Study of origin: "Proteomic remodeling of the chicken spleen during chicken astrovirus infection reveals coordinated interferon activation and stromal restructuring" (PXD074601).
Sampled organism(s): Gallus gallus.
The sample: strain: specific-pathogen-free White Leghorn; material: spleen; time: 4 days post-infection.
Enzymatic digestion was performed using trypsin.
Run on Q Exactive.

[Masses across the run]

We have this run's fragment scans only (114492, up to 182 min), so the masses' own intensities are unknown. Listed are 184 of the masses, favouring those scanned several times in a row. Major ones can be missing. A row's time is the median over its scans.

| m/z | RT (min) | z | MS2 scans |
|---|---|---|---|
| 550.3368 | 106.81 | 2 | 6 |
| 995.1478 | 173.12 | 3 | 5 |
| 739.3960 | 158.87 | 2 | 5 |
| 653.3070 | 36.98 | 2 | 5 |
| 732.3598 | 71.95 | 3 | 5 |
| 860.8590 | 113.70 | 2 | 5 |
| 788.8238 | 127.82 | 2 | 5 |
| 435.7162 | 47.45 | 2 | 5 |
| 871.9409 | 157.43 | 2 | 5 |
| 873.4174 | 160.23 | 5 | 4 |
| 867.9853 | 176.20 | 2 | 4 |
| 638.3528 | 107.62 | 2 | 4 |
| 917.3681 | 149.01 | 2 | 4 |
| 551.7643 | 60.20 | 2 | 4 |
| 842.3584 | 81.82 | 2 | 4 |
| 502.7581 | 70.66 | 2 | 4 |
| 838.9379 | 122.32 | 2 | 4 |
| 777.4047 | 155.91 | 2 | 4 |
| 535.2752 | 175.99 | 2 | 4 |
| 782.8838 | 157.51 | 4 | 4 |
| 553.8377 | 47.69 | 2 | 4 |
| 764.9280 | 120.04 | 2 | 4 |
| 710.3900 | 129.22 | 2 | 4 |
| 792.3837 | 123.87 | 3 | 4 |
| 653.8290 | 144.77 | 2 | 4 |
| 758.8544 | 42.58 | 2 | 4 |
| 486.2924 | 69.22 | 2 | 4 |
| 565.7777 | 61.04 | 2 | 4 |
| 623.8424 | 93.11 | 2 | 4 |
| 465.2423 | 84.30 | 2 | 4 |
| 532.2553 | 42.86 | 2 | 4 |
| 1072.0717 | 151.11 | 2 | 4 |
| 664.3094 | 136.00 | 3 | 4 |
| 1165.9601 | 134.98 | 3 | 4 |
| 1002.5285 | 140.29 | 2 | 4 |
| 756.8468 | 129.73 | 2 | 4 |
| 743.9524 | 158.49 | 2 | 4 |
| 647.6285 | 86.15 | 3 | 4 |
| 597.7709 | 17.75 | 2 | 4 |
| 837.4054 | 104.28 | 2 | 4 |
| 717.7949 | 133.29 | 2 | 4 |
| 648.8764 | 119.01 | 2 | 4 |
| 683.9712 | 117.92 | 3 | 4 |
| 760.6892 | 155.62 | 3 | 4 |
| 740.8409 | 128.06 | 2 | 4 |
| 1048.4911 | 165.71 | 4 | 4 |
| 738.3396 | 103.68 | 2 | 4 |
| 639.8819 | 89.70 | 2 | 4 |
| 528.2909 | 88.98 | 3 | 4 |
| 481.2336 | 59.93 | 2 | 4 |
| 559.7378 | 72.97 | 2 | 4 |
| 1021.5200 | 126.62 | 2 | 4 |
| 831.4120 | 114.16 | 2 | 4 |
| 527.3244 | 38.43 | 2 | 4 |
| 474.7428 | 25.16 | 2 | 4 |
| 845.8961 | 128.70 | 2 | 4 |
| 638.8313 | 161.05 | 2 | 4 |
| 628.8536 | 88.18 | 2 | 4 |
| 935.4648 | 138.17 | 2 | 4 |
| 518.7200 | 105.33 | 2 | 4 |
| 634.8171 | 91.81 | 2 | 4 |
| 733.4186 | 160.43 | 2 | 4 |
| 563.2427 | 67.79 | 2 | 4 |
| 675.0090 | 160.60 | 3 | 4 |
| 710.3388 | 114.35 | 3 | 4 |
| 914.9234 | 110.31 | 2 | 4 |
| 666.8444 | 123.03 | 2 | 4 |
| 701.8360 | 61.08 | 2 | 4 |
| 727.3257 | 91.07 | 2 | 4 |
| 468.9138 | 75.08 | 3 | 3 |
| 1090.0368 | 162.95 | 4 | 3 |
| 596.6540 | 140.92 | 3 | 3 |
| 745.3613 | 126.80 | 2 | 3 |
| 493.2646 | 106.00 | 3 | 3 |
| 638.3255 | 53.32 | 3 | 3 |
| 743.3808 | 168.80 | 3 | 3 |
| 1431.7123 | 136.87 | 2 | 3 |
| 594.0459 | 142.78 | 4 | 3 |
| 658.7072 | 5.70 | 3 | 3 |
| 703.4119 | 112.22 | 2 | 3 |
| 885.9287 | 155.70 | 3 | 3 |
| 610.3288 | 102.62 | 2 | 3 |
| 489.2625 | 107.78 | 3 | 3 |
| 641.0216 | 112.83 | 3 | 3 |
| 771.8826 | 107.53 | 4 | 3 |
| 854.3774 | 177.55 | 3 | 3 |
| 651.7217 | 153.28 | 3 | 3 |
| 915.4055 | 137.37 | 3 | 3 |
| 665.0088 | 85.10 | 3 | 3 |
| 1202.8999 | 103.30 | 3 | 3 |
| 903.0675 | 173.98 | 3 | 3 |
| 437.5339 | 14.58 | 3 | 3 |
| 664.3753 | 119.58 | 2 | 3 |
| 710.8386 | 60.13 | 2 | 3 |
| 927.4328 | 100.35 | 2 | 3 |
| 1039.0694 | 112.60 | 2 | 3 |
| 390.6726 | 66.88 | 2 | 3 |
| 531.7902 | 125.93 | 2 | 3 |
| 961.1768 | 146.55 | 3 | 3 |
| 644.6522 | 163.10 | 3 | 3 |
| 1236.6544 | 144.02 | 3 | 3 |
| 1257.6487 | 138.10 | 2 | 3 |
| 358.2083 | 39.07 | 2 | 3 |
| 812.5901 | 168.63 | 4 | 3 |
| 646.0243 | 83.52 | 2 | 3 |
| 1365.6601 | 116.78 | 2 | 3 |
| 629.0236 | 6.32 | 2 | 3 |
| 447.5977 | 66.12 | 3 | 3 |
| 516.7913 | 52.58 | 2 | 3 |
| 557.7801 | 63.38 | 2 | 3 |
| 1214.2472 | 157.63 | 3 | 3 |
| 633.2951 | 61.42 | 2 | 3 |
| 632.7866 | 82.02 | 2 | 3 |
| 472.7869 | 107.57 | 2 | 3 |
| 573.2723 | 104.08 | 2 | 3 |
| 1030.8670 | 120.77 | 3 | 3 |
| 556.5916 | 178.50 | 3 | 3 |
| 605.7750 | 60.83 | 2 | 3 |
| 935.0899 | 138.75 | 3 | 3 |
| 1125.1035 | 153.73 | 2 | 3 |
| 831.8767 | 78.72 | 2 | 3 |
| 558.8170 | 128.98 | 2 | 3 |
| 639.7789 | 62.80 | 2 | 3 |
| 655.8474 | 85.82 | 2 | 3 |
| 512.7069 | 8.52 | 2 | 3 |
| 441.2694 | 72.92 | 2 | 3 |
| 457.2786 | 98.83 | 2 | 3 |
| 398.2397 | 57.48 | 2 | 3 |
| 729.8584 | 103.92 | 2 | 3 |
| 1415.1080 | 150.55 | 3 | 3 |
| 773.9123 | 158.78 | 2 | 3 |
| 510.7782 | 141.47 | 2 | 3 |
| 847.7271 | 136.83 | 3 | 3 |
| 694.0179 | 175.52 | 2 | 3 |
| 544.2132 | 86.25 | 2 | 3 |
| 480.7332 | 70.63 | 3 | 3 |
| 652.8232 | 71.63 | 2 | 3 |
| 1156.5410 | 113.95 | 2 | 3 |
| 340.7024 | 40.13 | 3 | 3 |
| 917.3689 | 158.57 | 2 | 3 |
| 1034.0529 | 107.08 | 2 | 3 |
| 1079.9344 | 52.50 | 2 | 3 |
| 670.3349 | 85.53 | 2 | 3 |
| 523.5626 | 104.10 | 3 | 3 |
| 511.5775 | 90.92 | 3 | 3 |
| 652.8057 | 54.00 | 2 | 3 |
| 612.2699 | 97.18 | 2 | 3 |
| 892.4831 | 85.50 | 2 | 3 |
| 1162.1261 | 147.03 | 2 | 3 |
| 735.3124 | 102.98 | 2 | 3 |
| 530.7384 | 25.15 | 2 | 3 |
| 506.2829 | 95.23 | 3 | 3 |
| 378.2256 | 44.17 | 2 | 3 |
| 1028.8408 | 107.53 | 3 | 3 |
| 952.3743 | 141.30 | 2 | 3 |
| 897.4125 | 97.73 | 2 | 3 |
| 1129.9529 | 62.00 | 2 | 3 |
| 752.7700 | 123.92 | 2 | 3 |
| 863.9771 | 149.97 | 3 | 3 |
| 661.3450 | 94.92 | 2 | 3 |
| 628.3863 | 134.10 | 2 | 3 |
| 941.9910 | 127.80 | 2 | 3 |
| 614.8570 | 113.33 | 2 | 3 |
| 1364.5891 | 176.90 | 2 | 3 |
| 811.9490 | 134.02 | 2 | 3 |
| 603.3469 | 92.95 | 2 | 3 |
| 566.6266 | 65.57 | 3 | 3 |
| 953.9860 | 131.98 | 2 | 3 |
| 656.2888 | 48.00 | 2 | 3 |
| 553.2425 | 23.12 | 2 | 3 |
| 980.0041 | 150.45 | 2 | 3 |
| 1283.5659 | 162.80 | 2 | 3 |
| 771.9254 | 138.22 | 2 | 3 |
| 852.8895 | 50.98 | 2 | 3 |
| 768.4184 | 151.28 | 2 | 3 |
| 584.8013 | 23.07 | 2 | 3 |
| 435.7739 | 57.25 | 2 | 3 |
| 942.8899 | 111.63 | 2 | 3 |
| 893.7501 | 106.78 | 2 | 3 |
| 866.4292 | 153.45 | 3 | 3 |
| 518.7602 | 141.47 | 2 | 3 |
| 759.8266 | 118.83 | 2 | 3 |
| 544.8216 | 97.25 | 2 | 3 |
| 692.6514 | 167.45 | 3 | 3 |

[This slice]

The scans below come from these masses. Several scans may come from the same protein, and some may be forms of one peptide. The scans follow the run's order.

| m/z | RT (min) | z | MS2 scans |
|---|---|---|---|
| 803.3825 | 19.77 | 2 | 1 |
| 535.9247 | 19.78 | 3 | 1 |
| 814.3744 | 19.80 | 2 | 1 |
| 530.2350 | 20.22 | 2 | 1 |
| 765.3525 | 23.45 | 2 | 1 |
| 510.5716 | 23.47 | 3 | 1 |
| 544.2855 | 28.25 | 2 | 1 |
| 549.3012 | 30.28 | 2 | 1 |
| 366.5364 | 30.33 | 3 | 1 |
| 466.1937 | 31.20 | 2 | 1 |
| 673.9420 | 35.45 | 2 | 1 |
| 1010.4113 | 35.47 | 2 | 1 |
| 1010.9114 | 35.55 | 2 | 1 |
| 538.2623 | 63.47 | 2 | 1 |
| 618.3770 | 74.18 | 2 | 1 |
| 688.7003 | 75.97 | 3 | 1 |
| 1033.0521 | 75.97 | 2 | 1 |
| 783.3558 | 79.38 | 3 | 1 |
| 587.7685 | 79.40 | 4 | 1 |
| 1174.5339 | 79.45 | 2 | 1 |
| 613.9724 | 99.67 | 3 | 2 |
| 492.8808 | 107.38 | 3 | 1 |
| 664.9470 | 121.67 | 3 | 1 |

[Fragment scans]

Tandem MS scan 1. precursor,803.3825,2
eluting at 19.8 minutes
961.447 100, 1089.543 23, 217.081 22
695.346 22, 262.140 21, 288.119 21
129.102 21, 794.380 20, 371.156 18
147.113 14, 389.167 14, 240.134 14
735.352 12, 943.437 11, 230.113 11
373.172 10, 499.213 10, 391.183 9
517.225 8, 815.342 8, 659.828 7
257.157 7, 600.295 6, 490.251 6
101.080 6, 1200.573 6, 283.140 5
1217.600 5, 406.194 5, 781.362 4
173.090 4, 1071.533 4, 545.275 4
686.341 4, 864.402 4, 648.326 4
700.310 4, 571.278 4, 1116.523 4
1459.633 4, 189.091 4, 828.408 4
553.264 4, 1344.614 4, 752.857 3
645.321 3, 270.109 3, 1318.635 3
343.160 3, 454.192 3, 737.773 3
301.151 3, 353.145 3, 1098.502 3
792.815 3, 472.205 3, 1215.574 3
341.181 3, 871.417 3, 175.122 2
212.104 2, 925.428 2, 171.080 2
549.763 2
Call: TDATQKPESGTVEDK (99%)
Labelled peaks: 129.10 y1-H2O, 147.11 y1, 212.10 int. TQ-H2O, 217.08 b2, 230.11 int. TQ, 262.14 y2, 270.11 b3-H2O, 283.14 int. ATQ-H2O, 288.12 b3, 301.15 int. ATQ, 371.16 b4-H2O, 373.17 y3-H2O, 389.17 b4, 391.18 y3, 472.21 int. PESGT, 490.25 y4, 499.21 b5-H2O, 517.23 b5, 545.28 y10 2+, 600.30 y11-H2O 2+, 645.32 b6, 648.33 y6, 659.83 y12 2+, 686.34 y13-H2O 2+, 695.35 y13 2+, 735.35 y7, 752.86 y14 2+, 794.38 p-H2O 2+, 864.40 y8, 871.42 b8, 943.44 y9-H2O, 961.45 y9, 1071.53 y10-H2O, 1089.54 y10, 1098.50 b11-H2O, 1116.52 b11, 1200.57 y11-NH3, 1217.60 y11

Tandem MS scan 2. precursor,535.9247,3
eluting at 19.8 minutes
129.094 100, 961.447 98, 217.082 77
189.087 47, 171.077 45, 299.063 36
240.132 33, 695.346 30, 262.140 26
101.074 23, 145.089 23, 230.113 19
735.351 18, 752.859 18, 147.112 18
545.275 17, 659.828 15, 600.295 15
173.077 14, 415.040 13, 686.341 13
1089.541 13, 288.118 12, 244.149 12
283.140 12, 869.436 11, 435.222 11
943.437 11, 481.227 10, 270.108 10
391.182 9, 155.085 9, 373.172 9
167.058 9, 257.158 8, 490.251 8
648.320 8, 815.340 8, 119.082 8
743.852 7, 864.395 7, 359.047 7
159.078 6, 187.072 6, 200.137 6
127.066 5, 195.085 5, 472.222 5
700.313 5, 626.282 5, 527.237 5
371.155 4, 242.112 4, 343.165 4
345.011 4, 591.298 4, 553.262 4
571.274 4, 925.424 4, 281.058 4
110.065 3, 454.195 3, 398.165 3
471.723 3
Same neutral mass as scan 1, at another charge and at about the same time. Recurring here: scan 1's y7, y8, y9, y10, y10 2+, y12 2+, y13 2+ and y14 2+.
Call: TDATQKPESGTVEDK (99%)
Labelled peaks: 147.11 y1, 159.08 int. GT, 187.07 int. DA, 189.09 a2, 217.08 b2, 230.11 int. TQ, 262.14 y2, 270.11 b3-H2O, 288.12 b3, 371.16 b4-H2O, 373.17 y3-H2O, 391.18 y3, 472.22 y9-H2O 2+, 481.23 y9 2+, 490.25 y4, 545.28 y10 2+, 571.27 int. PESGTV, 591.30 y5, 600.30 y11-H2O 2+, 648.32 y6, 659.83 y12 2+, 686.34 y13-H2O 2+, 695.35 y13 2+, 735.35 y7, 743.85 y14-H2O 2+, 752.86 y14 2+, 864.40 y8, 943.44 y9-H2O, 961.45 y9, 1089.54 y10

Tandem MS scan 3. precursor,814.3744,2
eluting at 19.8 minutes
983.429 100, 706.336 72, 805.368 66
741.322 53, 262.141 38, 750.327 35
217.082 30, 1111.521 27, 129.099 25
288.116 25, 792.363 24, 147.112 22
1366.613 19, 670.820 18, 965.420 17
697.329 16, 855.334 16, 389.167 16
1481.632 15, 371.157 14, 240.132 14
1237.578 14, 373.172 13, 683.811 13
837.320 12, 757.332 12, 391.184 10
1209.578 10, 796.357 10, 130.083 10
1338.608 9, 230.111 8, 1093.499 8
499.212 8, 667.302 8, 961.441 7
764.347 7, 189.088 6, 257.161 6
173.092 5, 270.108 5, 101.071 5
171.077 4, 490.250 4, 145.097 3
Call: unknown

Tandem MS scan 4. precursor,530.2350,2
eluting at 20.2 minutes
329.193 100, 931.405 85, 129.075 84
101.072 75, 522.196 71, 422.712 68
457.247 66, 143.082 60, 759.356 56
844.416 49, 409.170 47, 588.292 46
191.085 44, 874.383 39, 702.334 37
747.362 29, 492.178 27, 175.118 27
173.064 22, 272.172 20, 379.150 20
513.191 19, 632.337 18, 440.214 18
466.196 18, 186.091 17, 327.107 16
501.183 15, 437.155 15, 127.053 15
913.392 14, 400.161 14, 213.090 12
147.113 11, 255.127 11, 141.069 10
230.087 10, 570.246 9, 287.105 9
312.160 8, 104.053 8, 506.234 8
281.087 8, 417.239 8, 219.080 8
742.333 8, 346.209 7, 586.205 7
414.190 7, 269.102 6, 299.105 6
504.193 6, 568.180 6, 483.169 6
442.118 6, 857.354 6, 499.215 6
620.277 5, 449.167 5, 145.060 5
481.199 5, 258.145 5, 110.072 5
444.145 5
Call: GAGN(deam)GNMQGPR (99%)
Labelled peaks: 101.07 a2, 104.05 imm M, 175.12 y1, 272.17 y2, 329.19 y3, 457.25 y4, 588.29 y5, 702.33 y6, 742.33 y7-NH3, 759.36 y7, 857.35 y8-NH3, 874.38 y8, 931.41 y9

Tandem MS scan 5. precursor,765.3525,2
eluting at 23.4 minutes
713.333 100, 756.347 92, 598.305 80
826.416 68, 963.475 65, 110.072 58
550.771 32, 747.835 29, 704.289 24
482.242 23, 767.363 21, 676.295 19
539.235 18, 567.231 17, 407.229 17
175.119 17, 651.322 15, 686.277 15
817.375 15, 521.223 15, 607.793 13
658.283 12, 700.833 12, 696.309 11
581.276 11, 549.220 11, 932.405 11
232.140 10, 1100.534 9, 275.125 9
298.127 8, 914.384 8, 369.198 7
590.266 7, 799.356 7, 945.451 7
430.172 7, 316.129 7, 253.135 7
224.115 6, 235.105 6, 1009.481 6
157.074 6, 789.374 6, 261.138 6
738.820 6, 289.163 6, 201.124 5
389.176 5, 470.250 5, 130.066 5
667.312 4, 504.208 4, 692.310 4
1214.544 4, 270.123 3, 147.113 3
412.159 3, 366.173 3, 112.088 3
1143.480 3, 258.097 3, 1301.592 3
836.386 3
Call: EWNHHIN(deam)GATHGR (99%)
Labelled peaks: 110.07 imm H, 112.09 imm R-NH3, 175.12 y1, 232.14 y2, 275.13 int. HH, 316.13 b2, 369.20 y3, 412.16 b3-H2O, 430.17 b3, 470.25 y4, 482.24 y9 2+, 539.24 a4, 549.22 b4-H2O, 550.77 y10 2+, 567.23 b4, 581.28 y6-NH3, 598.31 y6, 607.79 y11 2+, 676.30 a5, 686.28 b5-H2O, 696.31 y7-NH3, 700.83 y12 2+, 704.29 b5, 713.33 y7, 756.35 p-H2O 2+, 789.37 a6, 799.36 b6-H2O, 817.38 b6, 826.42 y8, 914.38 b7-H2O, 932.41 b7, 963.48 y9, 1100.53 y10

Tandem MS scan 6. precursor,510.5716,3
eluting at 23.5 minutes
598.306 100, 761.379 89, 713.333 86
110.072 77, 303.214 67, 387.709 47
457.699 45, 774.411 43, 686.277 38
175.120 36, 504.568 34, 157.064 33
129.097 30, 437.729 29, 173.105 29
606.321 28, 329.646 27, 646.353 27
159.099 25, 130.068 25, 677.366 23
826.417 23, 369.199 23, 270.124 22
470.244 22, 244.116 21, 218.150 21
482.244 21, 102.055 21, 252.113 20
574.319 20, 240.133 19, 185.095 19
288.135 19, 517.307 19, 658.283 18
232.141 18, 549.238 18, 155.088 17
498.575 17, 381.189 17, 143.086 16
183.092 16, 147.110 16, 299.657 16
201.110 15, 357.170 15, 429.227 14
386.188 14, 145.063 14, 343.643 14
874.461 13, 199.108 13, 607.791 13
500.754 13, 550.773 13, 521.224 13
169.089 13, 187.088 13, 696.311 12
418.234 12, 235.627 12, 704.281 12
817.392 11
The same neutral mass as scan 5, in a different charge state and at about the same time. The peaks in common include scan 5's y3, y4, y6, y7, y8, y9 2+, y10 2+ and y11 2+.
Call: EWNHHIN(deam)GATHGR (99%)
Labelled peaks: 102.06 a1, 110.07 imm H, 175.12 y1, 232.14 y2, 235.63 y4 2+, 288.14 a2, 299.66 y6 2+, 343.64 b5-H2O 2+, 357.17 y7 2+, 369.20 y3, 457.70 b7-H2O 2+, 470.24 y4, 482.24 y9 2+, 504.57 p-H2O 3+, 550.77 y10 2+, 598.31 y6, 607.79 y11 2+, 686.28 b5-H2O, 696.31 y7-NH3, 713.33 y7, 826.42 y8

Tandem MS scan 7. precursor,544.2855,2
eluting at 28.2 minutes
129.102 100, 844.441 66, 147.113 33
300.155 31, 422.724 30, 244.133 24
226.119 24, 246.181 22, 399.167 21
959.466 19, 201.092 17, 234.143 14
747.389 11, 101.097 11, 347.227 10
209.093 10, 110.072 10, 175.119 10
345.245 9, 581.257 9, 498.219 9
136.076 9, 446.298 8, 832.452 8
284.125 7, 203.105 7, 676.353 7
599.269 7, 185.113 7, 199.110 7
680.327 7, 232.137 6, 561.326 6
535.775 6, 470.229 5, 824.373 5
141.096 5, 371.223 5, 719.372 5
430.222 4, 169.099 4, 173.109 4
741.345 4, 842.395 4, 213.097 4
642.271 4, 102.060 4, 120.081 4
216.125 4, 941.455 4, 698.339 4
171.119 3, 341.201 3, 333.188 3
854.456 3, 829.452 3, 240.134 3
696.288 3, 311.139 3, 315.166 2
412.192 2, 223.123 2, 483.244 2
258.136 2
Call: KDPADDVTVK (99%)
Labelled peaks: 129.10 y1-H2O, 147.11 y1, 169.10 int. PA, 226.12 b2-H2O, 244.13 b2, 246.18 y2, 284.13 int. DPA, 347.23 y3, 422.72 y8 2+, 446.30 y4, 498.22 int. PADDV, 535.78 p-NH3 2+, 561.33 y5, 599.27 int. PADDVT, 642.27 b6, 676.35 y6, 741.35 b7, 747.39 y7, 824.37 b8-H2O, 842.40 b8, 844.44 y8, 941.46 b9, 959.47 y9

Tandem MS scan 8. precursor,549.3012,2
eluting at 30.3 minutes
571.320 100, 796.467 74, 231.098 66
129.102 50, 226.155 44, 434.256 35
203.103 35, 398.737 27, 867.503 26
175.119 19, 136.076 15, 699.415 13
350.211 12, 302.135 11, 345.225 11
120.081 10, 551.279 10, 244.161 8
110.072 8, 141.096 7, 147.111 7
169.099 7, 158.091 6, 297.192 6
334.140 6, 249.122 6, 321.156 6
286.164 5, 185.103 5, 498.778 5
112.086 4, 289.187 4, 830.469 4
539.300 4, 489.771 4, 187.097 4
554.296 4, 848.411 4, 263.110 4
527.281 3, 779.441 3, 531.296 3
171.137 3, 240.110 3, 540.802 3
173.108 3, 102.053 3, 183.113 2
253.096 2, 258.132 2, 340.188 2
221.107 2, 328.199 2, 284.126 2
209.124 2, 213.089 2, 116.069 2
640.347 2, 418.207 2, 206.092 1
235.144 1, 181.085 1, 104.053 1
Call: TEAPKPELGR (99%)
Labelled peaks: 112.09 imm R-NH3, 158.09 y1-NH3, 169.10 int. AP, 175.12 y1, 203.10 a2, 213.09 b2-H2O, 226.16 int. PK, 231.10 b2, 284.13 b3-H2O, 286.16 y5 2+, 297.19 int. APK, 302.14 b3, 328.20 y3-NH3, 340.19 int. PEL, 345.23 y3, 350.21 y6 2+, 398.74 y7 2+, 434.26 y8 2+, 489.77 y9-H2O 2+, 498.78 y9 2+, 527.28 b5, 554.30 y5-NH3, 571.32 y5, 699.42 y6, 779.44 y7-NH3, 796.47 y7, 867.50 y8

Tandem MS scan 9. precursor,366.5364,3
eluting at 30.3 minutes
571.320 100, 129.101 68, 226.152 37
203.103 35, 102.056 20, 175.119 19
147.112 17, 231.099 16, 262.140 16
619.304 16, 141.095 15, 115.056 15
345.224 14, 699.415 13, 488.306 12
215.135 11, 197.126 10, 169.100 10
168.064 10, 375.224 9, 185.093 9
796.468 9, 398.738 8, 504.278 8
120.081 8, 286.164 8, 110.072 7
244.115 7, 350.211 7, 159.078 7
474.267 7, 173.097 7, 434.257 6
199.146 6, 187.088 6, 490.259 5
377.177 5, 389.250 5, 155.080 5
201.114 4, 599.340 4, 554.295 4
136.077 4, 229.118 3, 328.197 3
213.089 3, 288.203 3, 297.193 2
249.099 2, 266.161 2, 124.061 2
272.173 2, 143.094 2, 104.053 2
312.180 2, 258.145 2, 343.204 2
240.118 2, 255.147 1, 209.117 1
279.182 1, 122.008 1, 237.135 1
The same neutral mass as scan 8, at another charge and at about the same time. The peaks in common include that scan's y3, y5, y5 2+, y6, y6 2+, y7, y7 2+ and y8 2+.
Call: TEAPKPELGR (98%)
Labelled peaks: 102.06 imm E, 175.12 y1, 203.10 a2, 213.09 b2-H2O, 231.10 b2, 266.16 y7 3+, 286.16 y5 2+, 297.19 int. APK, 328.20 y3-NH3, 345.22 y3, 350.21 y6 2+, 398.74 y7 2+, 434.26 y8 2+, 474.27 y4, 554.30 y5-NH3, 571.32 y5, 699.42 y6, 796.47 y7

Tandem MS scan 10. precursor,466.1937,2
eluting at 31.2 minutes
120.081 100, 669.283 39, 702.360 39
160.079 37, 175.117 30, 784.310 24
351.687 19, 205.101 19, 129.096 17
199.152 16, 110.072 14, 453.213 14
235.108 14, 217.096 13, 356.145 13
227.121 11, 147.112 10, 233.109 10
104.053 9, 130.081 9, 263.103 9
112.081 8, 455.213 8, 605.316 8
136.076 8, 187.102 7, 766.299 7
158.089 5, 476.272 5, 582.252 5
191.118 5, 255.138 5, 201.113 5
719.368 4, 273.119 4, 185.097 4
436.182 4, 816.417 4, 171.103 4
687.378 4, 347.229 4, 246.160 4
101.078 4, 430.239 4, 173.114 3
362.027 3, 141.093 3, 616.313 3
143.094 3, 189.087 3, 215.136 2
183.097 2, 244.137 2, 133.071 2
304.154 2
Call: FDSEYDR (99%)
Labelled peaks: 120.08 imm F, 136.08 imm Y, 175.12 y1, 235.11 a2, 263.10 b2, 273.12 y2-NH3, 436.18 y3-NH3, 453.21 y3, 582.25 y4, 669.28 y5, 766.30 y6-H2O, 784.31 y6

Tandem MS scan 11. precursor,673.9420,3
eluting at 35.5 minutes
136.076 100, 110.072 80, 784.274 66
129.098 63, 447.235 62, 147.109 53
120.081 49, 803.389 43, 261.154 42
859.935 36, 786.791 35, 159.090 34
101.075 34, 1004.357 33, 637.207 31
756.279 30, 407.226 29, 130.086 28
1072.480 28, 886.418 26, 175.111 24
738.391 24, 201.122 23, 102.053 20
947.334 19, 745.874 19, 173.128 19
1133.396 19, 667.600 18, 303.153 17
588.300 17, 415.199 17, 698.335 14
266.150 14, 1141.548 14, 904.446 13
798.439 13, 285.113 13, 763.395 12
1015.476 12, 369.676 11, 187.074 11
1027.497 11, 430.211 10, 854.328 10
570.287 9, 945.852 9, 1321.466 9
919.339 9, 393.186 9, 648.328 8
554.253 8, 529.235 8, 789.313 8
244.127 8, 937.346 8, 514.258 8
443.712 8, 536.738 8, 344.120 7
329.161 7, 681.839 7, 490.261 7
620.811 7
Call: C(mmts)RDESFYGETSHNYHK isolated at M+1 (99%)
Labelled peaks: 110.07 imm H, 120.08 imm F, 130.09 y1-NH3, 136.08 imm Y, 393.19 y6 2+, 430.21 y3-NH3, 443.71 y7 2+, 447.24 y3, 536.74 y9 2+, 637.21 b5, 667.60 p-H2O 3+, 698.34 y5, 756.28 a6, 784.27 b6, 786.79 b13 2+, 886.42 y7, 919.34 a7, 947.33 b7, 1004.36 b8, 1015.48 y8, 1072.48 y9, 1133.40 b9, 1321.47 b11

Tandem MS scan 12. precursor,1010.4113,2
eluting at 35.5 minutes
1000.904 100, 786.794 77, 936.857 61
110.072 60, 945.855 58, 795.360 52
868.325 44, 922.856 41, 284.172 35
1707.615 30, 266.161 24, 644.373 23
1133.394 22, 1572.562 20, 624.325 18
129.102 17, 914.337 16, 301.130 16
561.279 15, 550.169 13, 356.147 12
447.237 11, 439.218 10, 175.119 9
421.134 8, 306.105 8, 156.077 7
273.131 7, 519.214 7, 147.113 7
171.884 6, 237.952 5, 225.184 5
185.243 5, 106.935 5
Call: C(mmts)RDESFYGETSHNYHK isolated at M+1 (99%)
Labelled peaks: 110.07 imm H, 129.10 y1-H2O, 147.11 y1, 266.16 y2-H2O, 284.17 y2, 301.13 int. YH, 306.11 b2, 421.13 b3, 447.24 y3, 550.17 b4, 561.28 y4, 786.79 b13 2+, 868.33 b14 2+, 936.86 b15 2+, 1000.90 p-H2O 2+, 1133.39 b9

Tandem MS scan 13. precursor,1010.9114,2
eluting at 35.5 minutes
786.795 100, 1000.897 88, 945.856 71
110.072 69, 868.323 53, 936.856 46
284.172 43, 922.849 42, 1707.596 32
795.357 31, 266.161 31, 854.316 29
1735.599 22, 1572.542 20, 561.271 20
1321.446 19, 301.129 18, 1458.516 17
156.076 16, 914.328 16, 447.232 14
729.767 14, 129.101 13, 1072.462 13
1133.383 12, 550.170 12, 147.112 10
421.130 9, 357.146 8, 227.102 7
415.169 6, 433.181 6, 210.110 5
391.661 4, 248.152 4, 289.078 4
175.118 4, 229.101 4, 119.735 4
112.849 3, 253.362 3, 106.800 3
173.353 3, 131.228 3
Call: C(mmts)RDESFYGETSHNYHK isolated at M+2 (99%)
Labelled peaks: 110.07 imm H, 129.10 y1-H2O, 147.11 y1, 266.16 y2-H2O, 284.17 y2, 289.08 b2-NH3, 301.13 int. YH, 415.17 int. HNY, 421.13 b3, 447.23 y3, 550.17 b4, 561.27 y4, 729.77 b12 2+, 786.80 b13 2+, 868.32 b14 2+, 936.86 b15 2+, 1000.90 p-H2O 2+, 1072.46 y9, 1133.38 b9, 1458.52 b12

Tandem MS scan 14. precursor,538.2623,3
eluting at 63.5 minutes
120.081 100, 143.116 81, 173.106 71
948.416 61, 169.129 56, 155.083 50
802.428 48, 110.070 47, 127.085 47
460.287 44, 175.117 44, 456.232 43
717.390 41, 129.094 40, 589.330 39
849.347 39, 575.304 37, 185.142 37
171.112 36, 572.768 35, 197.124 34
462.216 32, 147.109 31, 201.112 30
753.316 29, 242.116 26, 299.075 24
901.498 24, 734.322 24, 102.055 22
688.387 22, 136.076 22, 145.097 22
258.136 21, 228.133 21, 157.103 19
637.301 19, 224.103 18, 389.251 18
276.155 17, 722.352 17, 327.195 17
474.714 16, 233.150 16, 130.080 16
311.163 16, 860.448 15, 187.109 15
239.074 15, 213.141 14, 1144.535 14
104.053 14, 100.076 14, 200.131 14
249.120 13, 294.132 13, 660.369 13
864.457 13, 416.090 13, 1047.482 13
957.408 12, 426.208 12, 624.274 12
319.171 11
Call: GPSLNPVVDYDHGSR (99%)
Labelled peaks: 110.07 imm H, 127.09 a2, 136.08 imm Y, 155.08 b2, 175.12 y1, 224.10 b3-H2O, 242.12 b3, 319.17 y3, 456.23 y4, 474.71 y8 2+, 572.77 y10 2+, 734.32 y6, 849.35 y7, 948.42 y8, 1047.48 y9, 1144.54 y10
Probable co-eluting peptide: ATVNLLGEEK (2+), giving 276.16 y2, 462.22 y4, 575.30 y5, 688.39 y6, 802.43 y7, 901.50 y8

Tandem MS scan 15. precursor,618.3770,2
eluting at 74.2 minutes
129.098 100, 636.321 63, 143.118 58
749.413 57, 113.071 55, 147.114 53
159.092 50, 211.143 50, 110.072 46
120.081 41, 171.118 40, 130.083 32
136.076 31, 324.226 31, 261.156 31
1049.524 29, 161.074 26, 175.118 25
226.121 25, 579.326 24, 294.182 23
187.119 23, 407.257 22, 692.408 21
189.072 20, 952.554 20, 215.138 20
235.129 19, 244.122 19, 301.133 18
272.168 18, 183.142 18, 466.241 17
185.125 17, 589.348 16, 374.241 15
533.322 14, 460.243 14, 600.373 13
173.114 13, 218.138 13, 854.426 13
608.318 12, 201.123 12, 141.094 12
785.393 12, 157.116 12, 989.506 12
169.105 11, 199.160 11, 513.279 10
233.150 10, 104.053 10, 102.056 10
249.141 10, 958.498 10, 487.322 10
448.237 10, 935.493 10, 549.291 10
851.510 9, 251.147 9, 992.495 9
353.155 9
Call: GIITNHLILNK (85%)
Labelled peaks: 110.07 imm H, 143.12 a2, 147.11 y1, 261.16 y2, 374.24 y3, 487.32 y4, 533.32 y9 2+, 851.51 y7, 952.55 y8

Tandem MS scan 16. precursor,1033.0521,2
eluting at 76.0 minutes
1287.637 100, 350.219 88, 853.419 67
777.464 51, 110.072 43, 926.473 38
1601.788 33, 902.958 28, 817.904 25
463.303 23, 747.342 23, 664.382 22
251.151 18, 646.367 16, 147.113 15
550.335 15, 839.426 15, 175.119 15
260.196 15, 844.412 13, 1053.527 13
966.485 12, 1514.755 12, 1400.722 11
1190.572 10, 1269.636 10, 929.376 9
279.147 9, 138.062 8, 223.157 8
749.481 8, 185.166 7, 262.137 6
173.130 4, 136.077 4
Call: VIHLSNLPHSGYSDNAVLK isolated at M+1 (99%)
Labelled peaks: 110.07 imm H, 136.08 imm Y, 147.11 y1, 185.17 a2, 223.16 int. IH-CO, 251.15 int. IH, 260.20 y2, 350.22 b3, 463.30 b4, 550.34 b5, 646.37 b6-H2O, 664.38 b6, 777.46 b7, 817.90 b15 2+, 844.41 b16-H2O 2+, 853.42 b16 2+, 902.96 b17 2+, 926.47 y17 2+, 966.49 y9, 1053.53 y10, 1190.57 y11, 1269.64 y12-H2O, 1287.64 y12, 1400.72 y13, 1514.76 y14, 1601.79 y15

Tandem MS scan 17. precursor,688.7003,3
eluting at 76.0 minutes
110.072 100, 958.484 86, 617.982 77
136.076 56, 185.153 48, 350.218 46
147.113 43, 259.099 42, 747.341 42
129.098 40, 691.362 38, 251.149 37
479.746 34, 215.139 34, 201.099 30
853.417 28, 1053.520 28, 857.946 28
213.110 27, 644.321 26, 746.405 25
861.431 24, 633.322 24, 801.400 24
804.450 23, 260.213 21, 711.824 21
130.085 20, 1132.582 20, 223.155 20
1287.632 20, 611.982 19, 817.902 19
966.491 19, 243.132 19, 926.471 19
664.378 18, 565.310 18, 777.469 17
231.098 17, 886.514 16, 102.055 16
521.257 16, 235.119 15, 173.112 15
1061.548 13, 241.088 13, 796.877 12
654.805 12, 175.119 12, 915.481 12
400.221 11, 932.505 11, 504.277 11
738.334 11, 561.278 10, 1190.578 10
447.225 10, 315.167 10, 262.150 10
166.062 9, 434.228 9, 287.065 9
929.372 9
Call: VIHLSNLPHSGYSDNAVLK (99%)
Labelled peaks: 110.07 imm H, 130.09 y1-NH3, 136.08 imm Y, 147.11 y1, 315.17 int. LSN, 350.22 b3, 617.98 y17 3+, 644.32 y12 2+, 664.38 b6, 746.41 y7, 777.47 b7, 801.40 y15 2+, 817.90 b15 2+, 853.42 b16 2+, 857.95 y16 2+, 926.47 y17 2+, 966.49 y9, 1053.52 y10, 1190.58 y11, 1287.63 y12
Probable co-eluting peptide: ELAEQLGLSTGEK (2+), giving 243.13 b2, 434.23 y4, 521.26 y5, 691.36 y7, 804.45 y8, 932.51 y9, 1061.55 y10, 1132.58 y11

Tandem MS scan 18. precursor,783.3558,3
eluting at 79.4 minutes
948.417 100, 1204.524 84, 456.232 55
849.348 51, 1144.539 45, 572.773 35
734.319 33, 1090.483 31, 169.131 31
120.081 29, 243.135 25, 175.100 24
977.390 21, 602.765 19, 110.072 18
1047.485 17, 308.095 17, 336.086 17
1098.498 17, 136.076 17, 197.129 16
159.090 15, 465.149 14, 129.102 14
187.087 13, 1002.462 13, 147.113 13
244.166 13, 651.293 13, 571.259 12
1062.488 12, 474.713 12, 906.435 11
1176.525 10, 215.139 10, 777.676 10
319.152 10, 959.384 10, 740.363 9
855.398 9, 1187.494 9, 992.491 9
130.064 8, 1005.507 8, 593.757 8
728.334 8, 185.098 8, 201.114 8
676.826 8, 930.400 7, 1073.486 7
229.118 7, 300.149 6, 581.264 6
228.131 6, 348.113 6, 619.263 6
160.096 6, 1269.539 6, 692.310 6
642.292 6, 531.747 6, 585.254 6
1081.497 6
Against scan 14, this peptide measures about 735.28 Da heavier. Recurring here: that scan's y4, y6, y7, y8, y8 2+, y9, y10 and y10 2+. Shifted by that mass: scan 14's b3 to 977.39 (b9 here).
Call: DSFDDRGPSLNPVVDYDHGSR (99%)
Labelled peaks: 110.07 imm H, 120.08 imm F, 136.08 imm Y, 197.13 int. PV, 456.23 y4, 474.71 y8 2+, 571.26 y5, 572.77 y10 2+, 593.76 b11-H2O 2+, 602.77 b11 2+, 642.29 b12-H2O 2+, 651.29 b12 2+, 692.31 b13-NH3 2+, 734.32 y6, 777.68 p-NH3 3+, 849.35 y7, 930.40 y8-H2O, 948.42 y8, 959.38 b9-H2O, 977.39 b9, 1047.49 y9, 1062.49 a10, 1090.48 b10, 1144.54 y10, 1176.53 a11, 1187.49 b11-NH3, 1204.52 b11

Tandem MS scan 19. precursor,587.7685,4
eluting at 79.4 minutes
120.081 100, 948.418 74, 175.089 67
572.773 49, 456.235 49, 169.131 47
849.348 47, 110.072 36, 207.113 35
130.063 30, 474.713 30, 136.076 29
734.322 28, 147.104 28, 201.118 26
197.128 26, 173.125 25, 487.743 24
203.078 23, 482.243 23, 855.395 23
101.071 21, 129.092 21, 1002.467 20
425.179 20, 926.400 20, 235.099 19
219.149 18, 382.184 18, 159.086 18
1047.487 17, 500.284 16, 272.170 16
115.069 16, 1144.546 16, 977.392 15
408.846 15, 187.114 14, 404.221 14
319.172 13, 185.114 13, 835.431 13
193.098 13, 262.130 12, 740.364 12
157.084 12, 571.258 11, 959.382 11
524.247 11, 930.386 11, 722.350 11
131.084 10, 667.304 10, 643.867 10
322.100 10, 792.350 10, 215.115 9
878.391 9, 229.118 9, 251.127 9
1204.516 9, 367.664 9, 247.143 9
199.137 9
The same neutral mass as scan 18, in a different charge state and at about the same time. The peaks in common include scan 18's y5, y6, y7, y8, y8 2+, y9, y10 and y10 2+.
Call: DSFDDRGPSLNPVVDYDHGSR (90%)
Labelled peaks: 110.07 imm H, 120.08 imm F, 136.08 imm Y, 197.13 int. PV, 319.17 y3, 367.66 y6 2+, 382.18 y10 3+, 425.18 y7 2+, 456.24 y4, 474.71 y8 2+, 524.25 y9 2+, 571.26 y5, 572.77 y10 2+, 734.32 y6, 849.35 y7, 948.42 y8, 959.38 b9-H2O, 977.39 b9, 1047.49 y9, 1144.55 y10, 1204.52 b11

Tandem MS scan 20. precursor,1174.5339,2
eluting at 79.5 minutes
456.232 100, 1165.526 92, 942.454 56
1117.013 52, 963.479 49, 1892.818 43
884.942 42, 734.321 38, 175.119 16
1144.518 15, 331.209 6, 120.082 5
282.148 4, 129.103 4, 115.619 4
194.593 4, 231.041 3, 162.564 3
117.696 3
Compared with scan 14, this peptide measures about 735.29 Da heavier. Shared peaks include that scan's y1, y4 and y6.
Call: DSFDDRGPSLNPVVDYDHGSR (90%)
Labelled peaks: 120.08 imm F, 175.12 y1, 456.23 y4, 734.32 y6, 884.94 y16 2+, 942.45 y17 2+, 1117.01 y20 2+, 1165.53 p-H2O 2+, 1892.82 b17

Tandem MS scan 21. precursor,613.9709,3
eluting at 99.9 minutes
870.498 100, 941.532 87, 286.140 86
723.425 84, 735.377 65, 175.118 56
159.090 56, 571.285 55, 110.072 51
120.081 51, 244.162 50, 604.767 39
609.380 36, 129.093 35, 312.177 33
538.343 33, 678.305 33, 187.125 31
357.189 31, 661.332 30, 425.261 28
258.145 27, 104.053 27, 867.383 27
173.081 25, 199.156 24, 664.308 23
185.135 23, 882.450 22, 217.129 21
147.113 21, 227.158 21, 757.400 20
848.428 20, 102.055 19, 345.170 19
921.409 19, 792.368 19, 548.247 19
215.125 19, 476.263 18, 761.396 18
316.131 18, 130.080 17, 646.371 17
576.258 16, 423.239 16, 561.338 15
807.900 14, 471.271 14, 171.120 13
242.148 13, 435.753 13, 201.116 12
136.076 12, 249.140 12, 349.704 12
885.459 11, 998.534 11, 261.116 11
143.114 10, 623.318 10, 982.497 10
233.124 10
Call: GAPPNSNIEDFHGFLPK (90%)
Labelled peaks: 102.06 imm E, 110.07 imm H, 120.08 imm F, 147.11 y1, 244.16 y2, 349.70 y6 2+, 423.24 y7 2+, 561.34 y5, 571.29 y15 3+, 807.90 y14 2+
Probable co-eluting peptide: DGLAFNALIHR (2+), giving 175.12 y1, 286.14 b3, 312.18 y2, 425.26 y3, 538.34 y4, 609.38 y5, 723.43 y6, 870.50 y7, 941.53 y8

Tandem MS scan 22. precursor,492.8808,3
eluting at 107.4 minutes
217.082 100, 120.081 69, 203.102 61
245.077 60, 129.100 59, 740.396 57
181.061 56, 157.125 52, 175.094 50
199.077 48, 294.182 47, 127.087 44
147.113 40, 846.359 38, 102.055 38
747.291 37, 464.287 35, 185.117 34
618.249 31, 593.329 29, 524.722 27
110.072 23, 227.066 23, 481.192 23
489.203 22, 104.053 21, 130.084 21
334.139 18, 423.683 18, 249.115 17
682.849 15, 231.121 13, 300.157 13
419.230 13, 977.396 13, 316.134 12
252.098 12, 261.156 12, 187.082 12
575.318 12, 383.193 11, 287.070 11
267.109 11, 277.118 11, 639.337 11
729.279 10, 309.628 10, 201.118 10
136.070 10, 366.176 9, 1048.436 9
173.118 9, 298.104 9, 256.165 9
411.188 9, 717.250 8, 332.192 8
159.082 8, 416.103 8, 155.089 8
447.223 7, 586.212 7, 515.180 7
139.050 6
Call: EDALAMVEHC(mmts)ANK (99%)
Labelled peaks: 102.06 a1, 104.05 imm M, 110.07 imm H, 130.08 y1-NH3, 147.11 y1, 217.08 a2, 227.07 b2-H2O, 245.08 b2, 256.17 int. ALA, 261.16 y2, 298.10 b3-H2O, 300.16 int. DAL, 309.63 y5 2+, 332.19 y3, 366.18 int. VEH, 411.19 b4-H2O, 416.10 int. EHC(mmts), 423.68 y7 2+, 481.19 y4, 489.20 y8 2+, 524.72 y9 2+, 618.25 y5, 729.28 y6-H2O, 747.29 y6, 846.36 y7, 977.40 y8, 1048.44 y9

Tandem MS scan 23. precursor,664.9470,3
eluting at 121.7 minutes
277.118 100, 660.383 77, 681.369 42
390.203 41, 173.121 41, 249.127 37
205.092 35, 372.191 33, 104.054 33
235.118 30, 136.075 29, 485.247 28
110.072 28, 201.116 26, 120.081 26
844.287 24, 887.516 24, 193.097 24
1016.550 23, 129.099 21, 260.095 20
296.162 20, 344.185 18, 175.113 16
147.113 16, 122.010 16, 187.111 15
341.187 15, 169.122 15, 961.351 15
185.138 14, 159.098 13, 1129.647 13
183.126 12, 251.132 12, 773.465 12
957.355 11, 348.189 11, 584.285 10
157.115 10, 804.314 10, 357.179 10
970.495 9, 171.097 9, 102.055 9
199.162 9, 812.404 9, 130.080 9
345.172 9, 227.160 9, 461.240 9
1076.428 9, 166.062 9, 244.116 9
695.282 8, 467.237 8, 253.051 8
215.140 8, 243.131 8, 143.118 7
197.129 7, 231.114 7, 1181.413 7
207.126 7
Call: GYPHLC(mmts)SIC(mmts)DMPVHSNK (90%)
Labelled peaks: 104.05 imm M, 110.07 imm H, 136.08 imm Y, 147.11 y1, 193.10 a2, 243.13 y4 2+, 341.19 y6 2+, 348.19 y3, 467.24 y4-H2O, 485.25 y4, 681.37 y6, 804.31 b7, 812.40 y7, 1076.43 y9, 1181.41 b10

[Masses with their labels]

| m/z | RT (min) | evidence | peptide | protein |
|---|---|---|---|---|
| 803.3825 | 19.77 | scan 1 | TDATQKPESGTVEDK | MATR3 |
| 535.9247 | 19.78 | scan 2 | TDATQKPESGTVEDK | MATR3 |
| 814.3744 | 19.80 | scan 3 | unknown | - |
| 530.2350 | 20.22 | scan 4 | GAGN(deam)GNMQGPR | MATR3 |
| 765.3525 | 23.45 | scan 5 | EWNHHIN(deam)GATHGR | MATR3 |
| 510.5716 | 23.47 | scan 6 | EWNHHIN(deam)GATHGR | MATR3 |
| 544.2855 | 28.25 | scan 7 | KDPADDVTVK | MATR3 |
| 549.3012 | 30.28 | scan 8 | TEAPKPELGR | MATR3 |
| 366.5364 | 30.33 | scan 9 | TEAPKPELGR | MATR3 |
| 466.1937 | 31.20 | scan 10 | FDSEYDR | MATR3 |
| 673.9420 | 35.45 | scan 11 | C(mmts)RDESFYGETSHNYHK isolated at M+1 | MATR3 |
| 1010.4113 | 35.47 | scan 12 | C(mmts)RDESFYGETSHNYHK isolated at M+1 | MATR3 |
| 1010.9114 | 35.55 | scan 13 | C(mmts)RDESFYGETSHNYHK isolated at M+2 | MATR3 |
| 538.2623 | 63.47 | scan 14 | GPSLNPVVDYDHGSR | MATR3 |
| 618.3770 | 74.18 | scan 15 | GIITNHLILNK | MATR3 |
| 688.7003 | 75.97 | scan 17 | VIHLSNLPHSGYSDNAVLK | MATR3 |
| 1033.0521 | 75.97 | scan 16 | VIHLSNLPHSGYSDNAVLK isolated at M+1 | MATR3 |
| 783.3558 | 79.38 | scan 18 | DSFDDRGPSLNPVVDYDHGSR | MATR3 |
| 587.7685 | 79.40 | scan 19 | DSFDDRGPSLNPVVDYDHGSR | MATR3 |
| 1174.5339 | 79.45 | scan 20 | DSFDDRGPSLNPVVDYDHGSR | MATR3 |
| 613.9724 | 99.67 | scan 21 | GAPPNSNIEDFHGFLPK | MATR3 |
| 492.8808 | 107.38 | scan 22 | EDALAMVEHC(mmts)ANK | MATR3 |
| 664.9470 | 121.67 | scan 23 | GYPHLC(mmts)SIC(mmts)DMPVHSNK | MATR3 |

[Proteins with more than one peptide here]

- Scans 1, 2, 4, 5, 6, 7, 8, 9, 10, 11, 12, 13, 14, 15, 16, 17, 18, 19, 20, 21, 22 and 23: 14 peptides of Matrin-3 (MATR3, A0A8V0XTL6). These scans cover residues 182-202, 225-247, 264-310, 367-377, 413-423, 478-506, 534-546, 603-617 and 688-697 of its 902 residues.